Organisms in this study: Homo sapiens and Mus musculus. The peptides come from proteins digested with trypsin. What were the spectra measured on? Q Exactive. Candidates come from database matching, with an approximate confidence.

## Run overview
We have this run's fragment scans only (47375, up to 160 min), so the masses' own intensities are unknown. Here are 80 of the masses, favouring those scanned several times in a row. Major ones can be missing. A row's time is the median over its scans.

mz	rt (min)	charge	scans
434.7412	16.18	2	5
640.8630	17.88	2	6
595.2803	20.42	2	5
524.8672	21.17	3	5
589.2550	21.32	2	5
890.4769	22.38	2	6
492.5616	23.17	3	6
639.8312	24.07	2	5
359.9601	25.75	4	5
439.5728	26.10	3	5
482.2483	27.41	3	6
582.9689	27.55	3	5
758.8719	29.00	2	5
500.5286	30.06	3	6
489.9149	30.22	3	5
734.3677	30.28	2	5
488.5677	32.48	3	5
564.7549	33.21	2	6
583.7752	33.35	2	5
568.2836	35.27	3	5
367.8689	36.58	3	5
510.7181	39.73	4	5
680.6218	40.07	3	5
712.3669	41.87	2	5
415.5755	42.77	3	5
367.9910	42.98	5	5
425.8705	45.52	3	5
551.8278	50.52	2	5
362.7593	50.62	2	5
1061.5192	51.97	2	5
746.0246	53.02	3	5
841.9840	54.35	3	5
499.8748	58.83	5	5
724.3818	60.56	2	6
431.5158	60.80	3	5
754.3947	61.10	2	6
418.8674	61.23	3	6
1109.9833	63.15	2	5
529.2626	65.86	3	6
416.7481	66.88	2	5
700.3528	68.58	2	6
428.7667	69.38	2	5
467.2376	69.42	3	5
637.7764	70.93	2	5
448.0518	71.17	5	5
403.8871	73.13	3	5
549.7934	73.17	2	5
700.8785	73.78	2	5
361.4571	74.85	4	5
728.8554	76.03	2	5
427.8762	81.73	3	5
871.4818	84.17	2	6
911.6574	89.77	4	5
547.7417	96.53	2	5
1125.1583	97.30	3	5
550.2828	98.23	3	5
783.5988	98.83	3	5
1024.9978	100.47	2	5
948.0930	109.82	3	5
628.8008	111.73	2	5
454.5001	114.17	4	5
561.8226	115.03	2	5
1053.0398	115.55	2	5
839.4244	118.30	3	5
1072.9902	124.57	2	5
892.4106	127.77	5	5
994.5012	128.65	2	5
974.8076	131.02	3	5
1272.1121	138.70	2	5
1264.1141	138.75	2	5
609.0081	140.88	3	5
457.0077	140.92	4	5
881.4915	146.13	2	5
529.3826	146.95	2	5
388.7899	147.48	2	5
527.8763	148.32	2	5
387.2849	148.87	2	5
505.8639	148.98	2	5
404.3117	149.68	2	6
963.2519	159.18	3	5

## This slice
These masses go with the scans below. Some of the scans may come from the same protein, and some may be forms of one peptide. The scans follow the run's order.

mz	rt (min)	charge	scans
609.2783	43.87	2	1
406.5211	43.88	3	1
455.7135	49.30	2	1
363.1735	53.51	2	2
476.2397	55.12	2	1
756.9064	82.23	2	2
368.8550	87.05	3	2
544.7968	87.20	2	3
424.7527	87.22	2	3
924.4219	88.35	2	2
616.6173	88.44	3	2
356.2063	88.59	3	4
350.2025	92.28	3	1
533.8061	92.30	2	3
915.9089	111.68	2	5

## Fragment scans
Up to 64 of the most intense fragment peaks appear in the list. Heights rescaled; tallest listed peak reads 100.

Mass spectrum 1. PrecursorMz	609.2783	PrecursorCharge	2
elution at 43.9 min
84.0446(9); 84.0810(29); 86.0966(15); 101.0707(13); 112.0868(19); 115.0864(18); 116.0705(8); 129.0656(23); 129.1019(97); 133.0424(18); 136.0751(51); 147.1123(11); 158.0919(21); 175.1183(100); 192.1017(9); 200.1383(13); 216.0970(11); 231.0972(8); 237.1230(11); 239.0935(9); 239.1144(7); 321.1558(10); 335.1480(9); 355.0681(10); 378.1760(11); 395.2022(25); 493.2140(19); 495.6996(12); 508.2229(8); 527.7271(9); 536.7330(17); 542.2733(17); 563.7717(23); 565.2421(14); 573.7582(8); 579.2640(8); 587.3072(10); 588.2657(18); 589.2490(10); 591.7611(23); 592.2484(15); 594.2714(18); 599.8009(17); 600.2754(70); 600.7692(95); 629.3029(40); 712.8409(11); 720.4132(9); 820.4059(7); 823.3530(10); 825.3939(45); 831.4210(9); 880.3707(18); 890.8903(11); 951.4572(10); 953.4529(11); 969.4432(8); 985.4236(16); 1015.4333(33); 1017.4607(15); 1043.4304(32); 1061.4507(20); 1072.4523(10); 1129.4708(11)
What each peak is:
y1 175.1183
y3 395.2022
y4 542.2733
y5 629.3029
y10 2+ 573.7582
b2 129.0656
b3 216.0970
b6 589.2490
b8 823.3530
b9 880.3707
b10 1043.4304
y1-NH3 158.0919
y2-NH3 321.1558
y3-NH3 378.1760
y7-NH3 825.3939
y8-NH3 985.4236
y8-NH3 2+ 493.2140
y9-NH3 1072.4523
y9-NH3 2+ 536.7330
y10-NH3 1129.4708
y10-NH3 2+ 565.2421
a2 101.0707
a10 1015.4333
prec-H2O 2+ 600.2754
immonium R-NH3 112.0868
immonium C(cam) 133.0424
immonium Y 136.0751
Candidate: AGSC(cam)GRSFGYR, 99%
Protein: Keratin, type II cuticular Hb6 (KRT86, O43790, Homo sapiens) (or a close relative), a common contaminant

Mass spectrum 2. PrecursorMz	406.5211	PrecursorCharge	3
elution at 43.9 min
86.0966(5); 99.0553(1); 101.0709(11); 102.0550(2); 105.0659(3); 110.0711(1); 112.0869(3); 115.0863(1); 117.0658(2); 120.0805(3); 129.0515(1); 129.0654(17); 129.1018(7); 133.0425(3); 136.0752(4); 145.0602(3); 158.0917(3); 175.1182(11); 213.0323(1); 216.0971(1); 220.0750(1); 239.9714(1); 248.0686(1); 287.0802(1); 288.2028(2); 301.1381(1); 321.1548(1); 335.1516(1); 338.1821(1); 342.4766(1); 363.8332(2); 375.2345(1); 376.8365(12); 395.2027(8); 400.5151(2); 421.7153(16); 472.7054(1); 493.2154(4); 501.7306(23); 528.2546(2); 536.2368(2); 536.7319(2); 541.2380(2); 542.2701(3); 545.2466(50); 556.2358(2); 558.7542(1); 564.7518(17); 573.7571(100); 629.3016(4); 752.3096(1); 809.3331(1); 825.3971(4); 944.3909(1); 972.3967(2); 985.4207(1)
Same neutral mass as scan 1, in a different charge state and at about the same time. The peaks in common include that scan's b2, b3, y1, y3, y4, y5 and y10 2+.
What each peak is:
y1 175.1182
y2 338.1821
y3 395.2027
y4 542.2701
y5 629.3016
y7 2+ 421.7153
y8 2+ 501.7306
y9 2+ 545.2466
y9 3+ 363.8332
y10 2+ 573.7571
b2 129.0654
b3 216.0971
y1-NH3 158.0917
y2-NH3 321.1548
y7-NH3 825.3971
y8-NH3 985.4207
y8-NH3 2+ 493.2154
y9-H2O 2+ 536.2368
y9-NH3 2+ 536.7319
y10-H2O 2+ 564.7518
a2 101.0709
prec-H2O 3+ 400.5151
int. GS-CO 117.0658
int. GS 145.0602
int. SC(cam)-CO 220.0750
int. SC(cam) 248.0686
immonium R-NH3 112.0869
immonium F 120.0805
immonium C(cam) 133.0425
immonium Y 136.0752
Candidate: AGSC(cam)GRSFGYR, 99%
Protein: Keratin, type II cuticular Hb6 (KRT86, O43790, Homo sapiens) (or a close relative), a common contaminant

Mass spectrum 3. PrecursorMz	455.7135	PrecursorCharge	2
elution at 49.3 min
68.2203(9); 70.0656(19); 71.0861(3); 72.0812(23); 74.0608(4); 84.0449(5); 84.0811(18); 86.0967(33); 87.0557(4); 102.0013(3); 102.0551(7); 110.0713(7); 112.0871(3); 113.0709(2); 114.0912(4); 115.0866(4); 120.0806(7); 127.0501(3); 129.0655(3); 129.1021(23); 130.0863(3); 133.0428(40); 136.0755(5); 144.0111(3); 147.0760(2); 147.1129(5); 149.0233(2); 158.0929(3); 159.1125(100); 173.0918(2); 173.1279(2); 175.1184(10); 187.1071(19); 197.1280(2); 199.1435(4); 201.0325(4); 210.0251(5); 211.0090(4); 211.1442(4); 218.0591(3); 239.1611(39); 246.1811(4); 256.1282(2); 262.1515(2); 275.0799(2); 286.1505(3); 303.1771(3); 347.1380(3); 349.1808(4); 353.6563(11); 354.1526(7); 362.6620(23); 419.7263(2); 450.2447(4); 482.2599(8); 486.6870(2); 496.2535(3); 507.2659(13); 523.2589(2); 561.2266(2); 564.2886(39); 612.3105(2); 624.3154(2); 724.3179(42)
What each peak is:
y2 147.0760
y3 303.1771
y4 450.2447
y5 507.2659
y6 564.2886
y7 724.3179
y7 2+ 362.6620
b2 187.1071
b3 347.1380
y2-H2O 129.0655
y3-NH3 286.1505
y7-NH3 2+ 354.1526
a2 159.1125
int. C(cam)G 218.0591
int. C(cam)GG 275.0799
immonium V 72.0812
immonium R-NH3 112.0871
immonium F 120.0806
immonium C(cam) 133.0428
Candidate: SVC(cam)GGFRAG, 99%
Protein: Keratin, type II cuticular Hb6 (KRT86, O43790, Homo sapiens) (or a close relative), a common contaminant

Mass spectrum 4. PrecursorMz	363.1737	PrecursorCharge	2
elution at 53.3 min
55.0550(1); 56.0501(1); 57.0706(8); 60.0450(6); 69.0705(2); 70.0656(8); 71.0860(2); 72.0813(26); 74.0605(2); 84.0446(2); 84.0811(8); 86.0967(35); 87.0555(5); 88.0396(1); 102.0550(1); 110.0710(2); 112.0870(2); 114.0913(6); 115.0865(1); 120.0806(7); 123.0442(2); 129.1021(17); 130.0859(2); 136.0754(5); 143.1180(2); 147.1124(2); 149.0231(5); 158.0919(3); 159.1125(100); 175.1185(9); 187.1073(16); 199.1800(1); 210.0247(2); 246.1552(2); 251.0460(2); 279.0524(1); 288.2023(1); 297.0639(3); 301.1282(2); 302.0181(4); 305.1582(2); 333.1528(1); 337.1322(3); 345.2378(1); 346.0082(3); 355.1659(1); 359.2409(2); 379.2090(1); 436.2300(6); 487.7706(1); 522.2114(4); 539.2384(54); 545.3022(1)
Compared with scan 3, the neutral mass is about 185.08 Da lighter. Shared peaks include scan 3's b2. Moved by the same mass: that scan's y6 to 379.2090 (y3 here), y7 to 539.2384 (y5 here).
What each peak is:
y1 175.1185
y3 379.2090
y4 436.2300
y5 539.2384
b2 187.1073
y1-NH3 158.0919
y2-NH3 305.1582
y5-NH3 522.2114
a1 60.0450
a2 159.1125
immonium V 72.0813
immonium R-NH3 112.0870
immonium F 120.0806
Candidate: SVCGGFR, 90%
Protein: Keratin, type II cuticular Hb6 (KRT86, O43790, Homo sapiens) (or a close relative), a common contaminant

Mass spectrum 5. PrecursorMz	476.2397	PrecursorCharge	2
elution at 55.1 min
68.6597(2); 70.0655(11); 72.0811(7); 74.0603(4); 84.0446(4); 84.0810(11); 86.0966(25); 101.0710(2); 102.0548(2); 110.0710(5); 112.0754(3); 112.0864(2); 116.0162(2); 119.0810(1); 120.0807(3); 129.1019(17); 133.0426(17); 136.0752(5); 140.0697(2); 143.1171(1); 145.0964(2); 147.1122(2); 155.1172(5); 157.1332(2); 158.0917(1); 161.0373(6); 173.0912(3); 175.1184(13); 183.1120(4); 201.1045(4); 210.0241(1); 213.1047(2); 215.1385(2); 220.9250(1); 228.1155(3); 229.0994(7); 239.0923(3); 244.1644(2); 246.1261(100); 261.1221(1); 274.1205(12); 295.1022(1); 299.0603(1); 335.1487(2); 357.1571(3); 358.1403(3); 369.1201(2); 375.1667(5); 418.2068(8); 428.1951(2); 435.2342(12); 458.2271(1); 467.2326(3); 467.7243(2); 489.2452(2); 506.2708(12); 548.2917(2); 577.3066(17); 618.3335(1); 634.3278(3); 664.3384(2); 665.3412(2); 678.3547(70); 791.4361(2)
What each peak is:
y1 175.1184
y3 435.2342
y4 506.2708
y5 577.3066
y6 678.3547
y7 791.4361
b2 274.1205
b3 375.1667
y1-NH3 158.0917
y3-NH3 418.2068
y4-NH3 489.2452
b3-H2O 357.1571
b4-H2O 428.1951
a1 133.0426
a2 246.1261
prec-H2O 2+ 467.2326
prec-NH3 2+ 467.7243
int. TA-CO 145.0964
int. TA 173.0912
int. IT 215.1385
int. PY 261.1221
immonium P 70.0655
immonium T 74.0603
immonium L/I 86.0966
immonium R-NH3 112.0864
immonium Y 136.0752
Candidate: C(cam)ITAAPYR, 99%
Protein: Keratin, type II cuticular Hb6 (KRT86, O43790, Homo sapiens) (or a close relative), a common contaminant

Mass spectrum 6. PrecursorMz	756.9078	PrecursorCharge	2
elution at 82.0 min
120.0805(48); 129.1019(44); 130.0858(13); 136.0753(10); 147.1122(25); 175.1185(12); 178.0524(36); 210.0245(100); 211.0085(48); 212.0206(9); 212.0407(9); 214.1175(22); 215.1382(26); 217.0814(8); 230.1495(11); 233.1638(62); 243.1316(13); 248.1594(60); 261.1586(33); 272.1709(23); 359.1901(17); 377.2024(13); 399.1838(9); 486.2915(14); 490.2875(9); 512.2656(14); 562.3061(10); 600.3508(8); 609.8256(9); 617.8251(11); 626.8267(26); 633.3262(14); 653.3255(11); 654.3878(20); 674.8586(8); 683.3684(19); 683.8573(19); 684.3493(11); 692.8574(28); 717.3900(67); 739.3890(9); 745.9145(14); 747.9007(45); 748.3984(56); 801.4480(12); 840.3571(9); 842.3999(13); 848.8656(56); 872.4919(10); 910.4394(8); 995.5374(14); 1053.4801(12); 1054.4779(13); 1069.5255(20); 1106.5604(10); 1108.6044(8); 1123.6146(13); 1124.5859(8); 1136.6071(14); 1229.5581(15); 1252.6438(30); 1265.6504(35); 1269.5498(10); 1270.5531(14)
What each peak is: none
Candidate: no peptide assigned

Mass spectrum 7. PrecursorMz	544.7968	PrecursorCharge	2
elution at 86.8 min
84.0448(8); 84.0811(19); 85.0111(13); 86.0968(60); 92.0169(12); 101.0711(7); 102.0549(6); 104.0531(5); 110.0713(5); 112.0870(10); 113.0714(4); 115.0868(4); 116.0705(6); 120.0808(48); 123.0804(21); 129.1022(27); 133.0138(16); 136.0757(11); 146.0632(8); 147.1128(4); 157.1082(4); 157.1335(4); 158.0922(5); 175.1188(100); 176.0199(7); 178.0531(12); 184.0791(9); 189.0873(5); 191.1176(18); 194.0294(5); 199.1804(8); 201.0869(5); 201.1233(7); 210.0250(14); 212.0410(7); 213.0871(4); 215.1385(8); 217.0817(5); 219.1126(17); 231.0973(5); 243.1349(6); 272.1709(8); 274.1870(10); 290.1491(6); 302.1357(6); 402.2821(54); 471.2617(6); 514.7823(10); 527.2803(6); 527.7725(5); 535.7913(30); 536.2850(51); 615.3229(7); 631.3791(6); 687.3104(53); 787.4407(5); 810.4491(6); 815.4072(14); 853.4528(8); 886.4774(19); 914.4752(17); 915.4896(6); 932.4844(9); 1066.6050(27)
What each peak is:
y1 175.1188
y2 274.1870
y3 402.2821
y8 2+ 471.2617
b2 219.1126
b3 290.1491
b6 687.3104
b7 815.4072
b8 914.4752
y1-H2O 157.1082
y1-NH3 158.0922
y7-NH3 853.4528
a2 191.1176
a8 886.4774
prec-H2O 2+ 535.7913
prec-NH3 2+ 536.2850
immonium K-NH3 84.0811
immonium L/I 86.0968
immonium R-NH3 112.0870
immonium F 120.0808
Candidate: FAAFIDKVR + a sodium ion in place of a proton (+21.982 Da) (site open), 90%
Protein: Keratin, type II cuticular Hb6 (KRT86, O43790, Homo sapiens) (or a close relative), a common contaminant

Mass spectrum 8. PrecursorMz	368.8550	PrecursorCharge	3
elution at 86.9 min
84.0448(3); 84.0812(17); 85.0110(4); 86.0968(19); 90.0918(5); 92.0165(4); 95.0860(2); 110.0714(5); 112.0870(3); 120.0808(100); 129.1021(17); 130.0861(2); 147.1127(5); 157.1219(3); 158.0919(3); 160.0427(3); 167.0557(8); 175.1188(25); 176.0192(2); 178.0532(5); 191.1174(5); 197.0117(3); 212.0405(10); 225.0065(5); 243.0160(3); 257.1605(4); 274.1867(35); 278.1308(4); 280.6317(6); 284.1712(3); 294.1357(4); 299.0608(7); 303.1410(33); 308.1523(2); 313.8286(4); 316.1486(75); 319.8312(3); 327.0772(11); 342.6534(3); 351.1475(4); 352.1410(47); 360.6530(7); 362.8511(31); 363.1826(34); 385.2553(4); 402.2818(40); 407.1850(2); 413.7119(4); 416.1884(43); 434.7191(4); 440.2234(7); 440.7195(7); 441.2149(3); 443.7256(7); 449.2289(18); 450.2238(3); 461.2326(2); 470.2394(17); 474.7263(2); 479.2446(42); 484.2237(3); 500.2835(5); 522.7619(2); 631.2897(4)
Against scan 7, this peptide measures about 15.96 Da heavier. Shared peaks include scan 7's y1, y2 and y3. Shifted by that mass, divided by the ion's charge: scan 7's y8 2+ to 479.2446.
What each peak is:
y1 175.1188
y2 274.1867
y3 402.2818
y4 2+ 278.1308
y7 2+ 443.7256
y8 2+ 479.2446
y8 3+ 319.8312
b7 2+ 416.1884
y1-NH3 158.0919
y2-NH3 257.1605
y3-NH3 385.2553
y7-H2O 2+ 434.7191
y8-H2O 2+ 470.2394
b7-H2O 2+ 407.1850
a2 191.1174
prec-H2O 3+ 362.8511
prec-NH3 3+ 363.1826
immonium K-NH3 84.0812
immonium L/I 86.0968
immonium R-NH3 112.0870
immonium F 120.0808
Candidate: FAAFIDKVR with a calcium ion in place of two protons (+37.947 Da) (unlocalised), 90%
Protein: Keratin, type II cuticular Hb6 (KRT86, O43790, Homo sapiens) (or a close relative), a common contaminant

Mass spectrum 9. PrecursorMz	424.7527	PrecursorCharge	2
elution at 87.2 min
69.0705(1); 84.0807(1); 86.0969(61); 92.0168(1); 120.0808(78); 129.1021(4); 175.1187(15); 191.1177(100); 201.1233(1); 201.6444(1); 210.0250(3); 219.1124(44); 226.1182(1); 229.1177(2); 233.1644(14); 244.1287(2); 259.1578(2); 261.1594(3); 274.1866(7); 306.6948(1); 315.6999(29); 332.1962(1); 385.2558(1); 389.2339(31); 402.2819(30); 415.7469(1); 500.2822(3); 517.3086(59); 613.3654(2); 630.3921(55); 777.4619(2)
Compared with scan 7, this peptide measures about 240.09 Da lighter. Shared peaks include scan 7's y1, y2 and y3.
What each peak is:
y1 175.1187
y2 274.1866
y3 402.2819
y4 517.3086
y4 2+ 259.1578
y5 630.3921
y5 2+ 315.6999
y6 777.4619
y6 2+ 389.2339
b2 219.1124
b3 332.1962
y3-NH3 385.2558
y4-NH3 500.2822
y5-NH3 613.3654
y5-H2O 2+ 306.6948
a2 191.1177
prec-H2O 2+ 415.7469
int. ID-CO 201.1233
int. ID 229.1177
int. FI-CO 233.1644
int. DK 244.1287
int. FI 261.1594
immonium K-NH3 84.0807
immonium L/I 86.0969
immonium F 120.0808
Candidate: AFIDKVR, 99%
Protein: Keratin, type II cuticular Hb6 (KRT86, O43790, Homo sapiens) (or a close relative), a common contaminant

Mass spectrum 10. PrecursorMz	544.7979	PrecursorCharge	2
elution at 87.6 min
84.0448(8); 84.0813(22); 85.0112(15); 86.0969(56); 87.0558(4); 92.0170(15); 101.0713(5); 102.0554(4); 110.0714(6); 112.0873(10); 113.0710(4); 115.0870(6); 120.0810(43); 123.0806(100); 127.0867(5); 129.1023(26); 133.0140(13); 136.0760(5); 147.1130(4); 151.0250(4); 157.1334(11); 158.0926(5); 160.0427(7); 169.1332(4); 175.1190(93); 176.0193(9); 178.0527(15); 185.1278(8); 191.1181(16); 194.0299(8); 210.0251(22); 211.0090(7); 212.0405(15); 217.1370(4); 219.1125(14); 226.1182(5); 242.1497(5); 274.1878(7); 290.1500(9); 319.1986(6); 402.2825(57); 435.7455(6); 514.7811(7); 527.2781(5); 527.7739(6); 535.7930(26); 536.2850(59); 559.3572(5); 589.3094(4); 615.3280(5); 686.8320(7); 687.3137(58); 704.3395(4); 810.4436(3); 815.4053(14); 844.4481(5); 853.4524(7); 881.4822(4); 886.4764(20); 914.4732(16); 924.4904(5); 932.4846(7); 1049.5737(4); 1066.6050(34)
The same precursor as scan 7. Shared peaks include scan 7's b2, b3, b6, b7, b8, y1, y2 and y3.
What each peak is:
y1 175.1190
y2 274.1878
y3 402.2825
y7 2+ 435.7455
b2 219.1125
b3 290.1500
b6 687.3137
b7 815.4053
b8 914.4732
y1-NH3 158.0926
y7-NH3 853.4524
y8-NH3 924.4904
a2 191.1181
a8 886.4764
prec-H2O 2+ 535.7930
prec-NH3 2+ 536.2850
immonium K-NH3 84.0813
immonium L/I 86.0969
immonium R-NH3 112.0873
immonium F 120.0810
Candidate: FAAFIDKVR with a sodium ion in place of a proton (+21.982 Da); the site is not settled, 90%
Protein: Keratin, type II cuticular Hb6 (KRT86, O43790, Homo sapiens) (or a close relative), a common contaminant

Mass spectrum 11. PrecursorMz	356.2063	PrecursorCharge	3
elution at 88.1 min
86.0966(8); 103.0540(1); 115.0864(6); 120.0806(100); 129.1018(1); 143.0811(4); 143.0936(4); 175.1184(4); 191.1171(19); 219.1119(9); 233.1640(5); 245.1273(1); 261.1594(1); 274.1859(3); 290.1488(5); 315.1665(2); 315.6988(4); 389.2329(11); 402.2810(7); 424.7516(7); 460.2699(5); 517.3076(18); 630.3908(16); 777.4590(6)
Against scan 7, the neutral mass is about 21.98 Da lighter. The peaks in common include scan 7's b2, b3, y1, y2 and y3. Shifted by that mass, divided by the ion's charge: scan 7's y8 2+ to 460.2699.
What each peak is:
y1 175.1184
y2 274.1859
y3 402.2810
y4 517.3076
y5 630.3908
y5 2+ 315.6988
y6 777.4590
y6 2+ 389.2329
y7 2+ 424.7516
y8 2+ 460.2699
b2 219.1119
b3 290.1488
a2 191.1171
int. AA-CO 115.0864
int. AA 143.0811
int. FI-CO 233.1640
int. FI 261.1594
immonium L/I 86.0966
immonium F 120.0806
Candidate: FAAFIDKVR, 99%
Protein: Keratin, type II cuticular Hb6 (KRT86, O43790, Homo sapiens) (or a close relative), a common contaminant

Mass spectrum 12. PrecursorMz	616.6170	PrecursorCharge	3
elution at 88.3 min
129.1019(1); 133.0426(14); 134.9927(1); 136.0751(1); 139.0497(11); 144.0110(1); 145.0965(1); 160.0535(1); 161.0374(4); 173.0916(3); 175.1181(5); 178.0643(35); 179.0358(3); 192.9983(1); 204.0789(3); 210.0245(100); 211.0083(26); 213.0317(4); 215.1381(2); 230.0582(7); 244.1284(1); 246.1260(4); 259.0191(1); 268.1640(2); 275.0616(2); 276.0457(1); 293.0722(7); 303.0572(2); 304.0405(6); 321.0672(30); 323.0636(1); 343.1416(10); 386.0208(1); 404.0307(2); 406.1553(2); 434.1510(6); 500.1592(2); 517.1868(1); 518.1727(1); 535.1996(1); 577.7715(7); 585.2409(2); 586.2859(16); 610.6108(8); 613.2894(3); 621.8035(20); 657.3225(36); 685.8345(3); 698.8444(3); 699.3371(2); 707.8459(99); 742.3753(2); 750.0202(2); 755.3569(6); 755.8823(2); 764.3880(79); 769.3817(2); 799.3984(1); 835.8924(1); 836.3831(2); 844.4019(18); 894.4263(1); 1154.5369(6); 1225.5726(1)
What each peak is:
y1 175.1181
y4 585.2409
y9 2+ 586.2859
y10 2+ 621.8035
y11 2+ 657.3225
y12 2+ 707.8459
y13 2+ 764.3880
y14 2+ 844.4019
b2 321.0672
b3 434.1510
b4 535.1996
y7-NH3 894.4263
y9-NH3 1154.5369
y9-NH3 2+ 577.7715
y10-NH3 1225.5726
y10-NH3 2+ 613.2894
y12-H2O 2+ 698.8444
y12-NH3 2+ 699.3371
y14-NH3 2+ 835.8924
b2-H2O 303.0572
b4-H2O 517.1868
a1 133.0426
a2 293.0722
a3 406.1553
prec-H2O 3+ 610.6108
int. TA-CO 145.0965
int. TA 173.0916
int. IT 215.1381
int. TAA 244.1284
immonium Y 136.0751
Candidate: C(cam)C(cam)ITAAPYRGISC(cam)YR, 99%
Protein: Keratin, type II cuticular Hb6 (KRT86, O43790, Homo sapiens) (or a close relative), a common contaminant

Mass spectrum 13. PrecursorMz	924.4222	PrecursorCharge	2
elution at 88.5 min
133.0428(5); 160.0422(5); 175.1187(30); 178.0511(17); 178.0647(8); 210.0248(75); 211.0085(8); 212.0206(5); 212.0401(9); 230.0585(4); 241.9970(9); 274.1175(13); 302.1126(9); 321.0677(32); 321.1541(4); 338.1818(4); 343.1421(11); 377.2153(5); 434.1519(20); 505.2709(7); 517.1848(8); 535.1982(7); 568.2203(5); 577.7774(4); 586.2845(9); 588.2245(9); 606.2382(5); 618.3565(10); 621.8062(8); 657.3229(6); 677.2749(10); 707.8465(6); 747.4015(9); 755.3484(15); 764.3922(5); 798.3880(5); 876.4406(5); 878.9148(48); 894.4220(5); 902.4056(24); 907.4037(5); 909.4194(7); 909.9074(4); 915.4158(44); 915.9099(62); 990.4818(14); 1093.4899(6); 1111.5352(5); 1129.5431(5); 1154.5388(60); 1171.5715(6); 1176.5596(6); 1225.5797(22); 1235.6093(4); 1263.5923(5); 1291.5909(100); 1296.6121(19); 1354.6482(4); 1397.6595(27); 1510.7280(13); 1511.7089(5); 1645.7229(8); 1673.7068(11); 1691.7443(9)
The same neutral mass as scan 12, at another charge and at about the same time. The peaks in common include that scan's b3, b4, y1, y9 2+, y10 2+, y11 2+, y12 2+ and y13 2+.
What each peak is:
y1 175.1187
y2 338.1818
y6 755.3484
y9 1171.5715
y9 2+ 586.2845
y10 2+ 621.8062
y11 2+ 657.3229
y12 2+ 707.8465
y13 2+ 764.3922
b2 321.0677
b3 434.1519
b4 535.1982
b5 606.2382
b6 677.2749
b9 1093.4899
b11 1263.5923
b14 1673.7068
y2-NH3 321.1541
y4-NH3 568.2203
y7-NH3 894.4220
y9-NH3 1154.5388
y9-NH3 2+ 577.7774
y10-NH3 1225.5797
y11-NH3 1296.6121
y12-NH3 1397.6595
y13-NH3 1510.7280
b4-H2O 517.1848
b5-H2O 588.2245
a1 133.0428
a14 1645.7229
prec-H2O 2+ 915.4158
prec-NH3 2+ 915.9099
Candidate: C(cam)C(cam)ITAAPYRGISC(cam)YR, 99%
Protein: Keratin, type II cuticular Hb6 (KRT86, O43790, Homo sapiens) (or a close relative), a common contaminant

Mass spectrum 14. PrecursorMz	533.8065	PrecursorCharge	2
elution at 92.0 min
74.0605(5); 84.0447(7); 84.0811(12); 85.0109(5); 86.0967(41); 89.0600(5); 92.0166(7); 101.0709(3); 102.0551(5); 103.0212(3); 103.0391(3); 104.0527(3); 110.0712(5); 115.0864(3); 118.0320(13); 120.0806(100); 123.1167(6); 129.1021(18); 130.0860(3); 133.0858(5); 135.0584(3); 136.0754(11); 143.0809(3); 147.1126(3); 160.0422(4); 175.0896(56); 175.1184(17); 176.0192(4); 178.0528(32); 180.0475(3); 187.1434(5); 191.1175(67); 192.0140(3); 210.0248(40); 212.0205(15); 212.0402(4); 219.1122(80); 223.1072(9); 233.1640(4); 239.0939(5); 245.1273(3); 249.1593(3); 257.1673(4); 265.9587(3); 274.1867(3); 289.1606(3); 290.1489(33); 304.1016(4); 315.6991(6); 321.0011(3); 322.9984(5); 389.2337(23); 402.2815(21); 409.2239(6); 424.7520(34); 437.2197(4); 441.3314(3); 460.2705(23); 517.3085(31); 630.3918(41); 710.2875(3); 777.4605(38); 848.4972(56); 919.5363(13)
Same neutral mass as scan 11, in a different charge state, but 4 min later. Recurring here: scan 11's y3, y4, y5, y5 2+, y6, y6 2+, y7 2+ and y8 2+.
What each peak is:
y1 175.1184
y2 274.1867
y3 402.2815
y4 517.3085
y5 630.3918
y5 2+ 315.6991
y6 777.4605
y6 2+ 389.2337
y7 848.4972
y7 2+ 424.7520
y8 919.5363
y8 2+ 460.2705
b2 219.1122
b3 290.1489
b4 437.2197
a2 191.1175
a4 409.2239
int. AA-CO 115.0864
int. AA 143.0809
immonium K-NH3 84.0811
immonium L/I 86.0967
immonium F 120.0806
Candidate: FAAFIDKVR, 99%
Protein: Keratin, type II cuticular Hb6 (KRT86, O43790, Homo sapiens) (or a close relative), a common contaminant

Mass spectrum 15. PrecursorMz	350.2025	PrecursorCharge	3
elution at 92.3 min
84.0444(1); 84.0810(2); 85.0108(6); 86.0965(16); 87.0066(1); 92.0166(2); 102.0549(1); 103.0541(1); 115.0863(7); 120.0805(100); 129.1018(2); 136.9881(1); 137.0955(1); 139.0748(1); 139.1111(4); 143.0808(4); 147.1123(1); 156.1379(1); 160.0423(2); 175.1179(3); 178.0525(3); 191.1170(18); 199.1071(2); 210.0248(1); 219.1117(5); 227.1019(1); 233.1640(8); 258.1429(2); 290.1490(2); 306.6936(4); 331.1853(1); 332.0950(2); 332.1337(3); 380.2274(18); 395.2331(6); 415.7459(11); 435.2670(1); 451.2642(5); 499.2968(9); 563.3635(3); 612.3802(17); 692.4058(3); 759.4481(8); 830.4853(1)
Against scan 11, the neutral mass is about 18.01 Da lighter. Recurring here: that scan's b2, b3 and y1. Moved by the same mass, divided by the ion's charge: that scan's y4 to 499.2968, y5 to 612.3802, y5 2+ to 306.6936, y6 to 759.4481, y6 2+ to 380.2274.
What each peak is:
y1 175.1179
y4 499.2968
y5 612.3802
y5 2+ 306.6936
y6 759.4481
y6 2+ 380.2274
y7 830.4853
y7 2+ 415.7459
y8 2+ 451.2642
b2 219.1117
b3 290.1490
a2 191.1170
int. AA-CO 115.0863
int. AA 143.0808
immonium K-NH3 84.0810
immonium L/I 86.0965
immonium F 120.0805
Candidate: FAAFID(-h2o)KVR, 85%
Protein: Keratin, type II cuticular Hb6 (KRT86, O43790, Homo sapiens) (or a close relative), a common contaminant

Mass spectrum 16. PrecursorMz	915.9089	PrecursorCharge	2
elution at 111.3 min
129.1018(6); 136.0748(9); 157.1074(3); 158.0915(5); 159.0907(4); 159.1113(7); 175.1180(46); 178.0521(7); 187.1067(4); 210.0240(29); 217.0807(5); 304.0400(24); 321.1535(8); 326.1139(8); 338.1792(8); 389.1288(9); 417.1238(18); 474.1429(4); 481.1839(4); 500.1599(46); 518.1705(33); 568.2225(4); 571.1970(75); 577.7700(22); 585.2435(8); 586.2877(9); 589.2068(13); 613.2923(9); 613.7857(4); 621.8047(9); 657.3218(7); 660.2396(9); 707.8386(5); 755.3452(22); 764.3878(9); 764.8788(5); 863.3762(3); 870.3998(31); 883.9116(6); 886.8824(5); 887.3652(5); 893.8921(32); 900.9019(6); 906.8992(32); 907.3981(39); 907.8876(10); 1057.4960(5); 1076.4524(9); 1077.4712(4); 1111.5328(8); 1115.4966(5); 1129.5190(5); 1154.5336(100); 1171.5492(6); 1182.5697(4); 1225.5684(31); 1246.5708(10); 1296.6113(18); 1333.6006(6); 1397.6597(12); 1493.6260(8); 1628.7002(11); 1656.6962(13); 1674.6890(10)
Relative to scan 12, the neutral mass is about 17.03 Da lighter. The peaks in common include scan 12's y1, y4, y9 2+, y10 2+, y11 2+, y12 2+ and y13 2+. Moved by the same mass: scan 12's b2 to 304.0400, b3 to 417.1238, b4 to 518.1705.
What each peak is:
y1 175.1180
y2 338.1792
y4 585.2435
y6 755.3452
y9 1171.5492
y9 2+ 586.2877
y10 2+ 621.8047
y11 2+ 657.3218
y12 2+ 707.8386
y13 2+ 764.3878
b2 304.0400
b3 417.1238
b4 518.1705
b5 589.2068
b6 660.2396
b9 1076.4524
b11 1246.5708
b12 1333.6006
b13 1493.6260
b14 1656.6962
y1-H2O 157.1074
y1-NH3 158.0915
y2-NH3 321.1535
y3-NH3 481.1839
y4-NH3 568.2225
y8-NH3 1057.4960
y9-NH3 1154.5336
y9-NH3 2+ 577.7700
y10-NH3 1225.5684
y10-NH3 2+ 613.2923
y11-NH3 1296.6113
y12-NH3 1397.6597
b4-H2O 500.1599
b5-H2O 571.1970
a3 389.1288
a14 1628.7002
prec-H2O 2+ 906.8992
prec-NH3 2+ 907.3981
immonium Y 136.0748
Candidate: C(pyrocam)C(cam)ITAAPYRGISC(cam)YR, 90%
Protein: Keratin, type II cuticular Hb6 (KRT86, O43790, Homo sapiens) (or a close relative), a common contaminant

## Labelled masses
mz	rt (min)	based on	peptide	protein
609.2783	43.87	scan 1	AGSC(cam)GRSFGYR	KRT86 of Homo sapiens (or a close relative), a contaminant
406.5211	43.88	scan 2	AGSC(cam)GRSFGYR	KRT86 of Homo sapiens (or a close relative), a contaminant
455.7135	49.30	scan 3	SVC(cam)GGFRAG	KRT86 of Homo sapiens (or a close relative), a contaminant
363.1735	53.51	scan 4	SVCGGFR	KRT86 of Homo sapiens (or a close relative), a contaminant
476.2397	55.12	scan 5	C(cam)ITAAPYR	KRT86 of Homo sapiens (or a close relative), a contaminant
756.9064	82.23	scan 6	unknown	-
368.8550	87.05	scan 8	FAAFIDKVR with a calcium ion in place of two protons (+37.947 Da); the site is not settled	KRT86 of Homo sapiens (or a close relative), a contaminant
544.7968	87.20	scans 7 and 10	FAAFIDKVR + a sodium ion in place of a proton (+21.982 Da) (site open)	KRT86 of Homo sapiens (or a close relative), a contaminant
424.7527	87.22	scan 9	AFIDKVR	KRT86 of Homo sapiens (or a close relative), a contaminant
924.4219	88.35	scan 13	C(cam)C(cam)ITAAPYRGISC(cam)YR	KRT86 of Homo sapiens (or a close relative), a contaminant
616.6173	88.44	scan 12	C(cam)C(cam)ITAAPYRGISC(cam)YR	KRT86 of Homo sapiens (or a close relative), a contaminant
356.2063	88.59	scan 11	FAAFIDKVR	KRT86 of Homo sapiens (or a close relative), a contaminant
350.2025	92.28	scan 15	FAAFID(-h2o)KVR	KRT86 of Homo sapiens (or a close relative), a contaminant
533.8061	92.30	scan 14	FAAFIDKVR	KRT86 of Homo sapiens (or a close relative), a contaminant
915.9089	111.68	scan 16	C(pyrocam)C(cam)ITAAPYRGISC(cam)YR	KRT86 of Homo sapiens (or a close relative), a contaminant

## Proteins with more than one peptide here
- Scans 1, 2, 3, 4, 5, 7, 8, 9, 10, 11, 12, 13, 14, 15 and 16: 7 peptides of Keratin, type II cuticular Hb6 (KRT86, O43790, Homo sapiens), a common contaminant. These scans cover residues 25-39, 49-66 and 117-125 of its 486 residues. Each could also come from a close relative.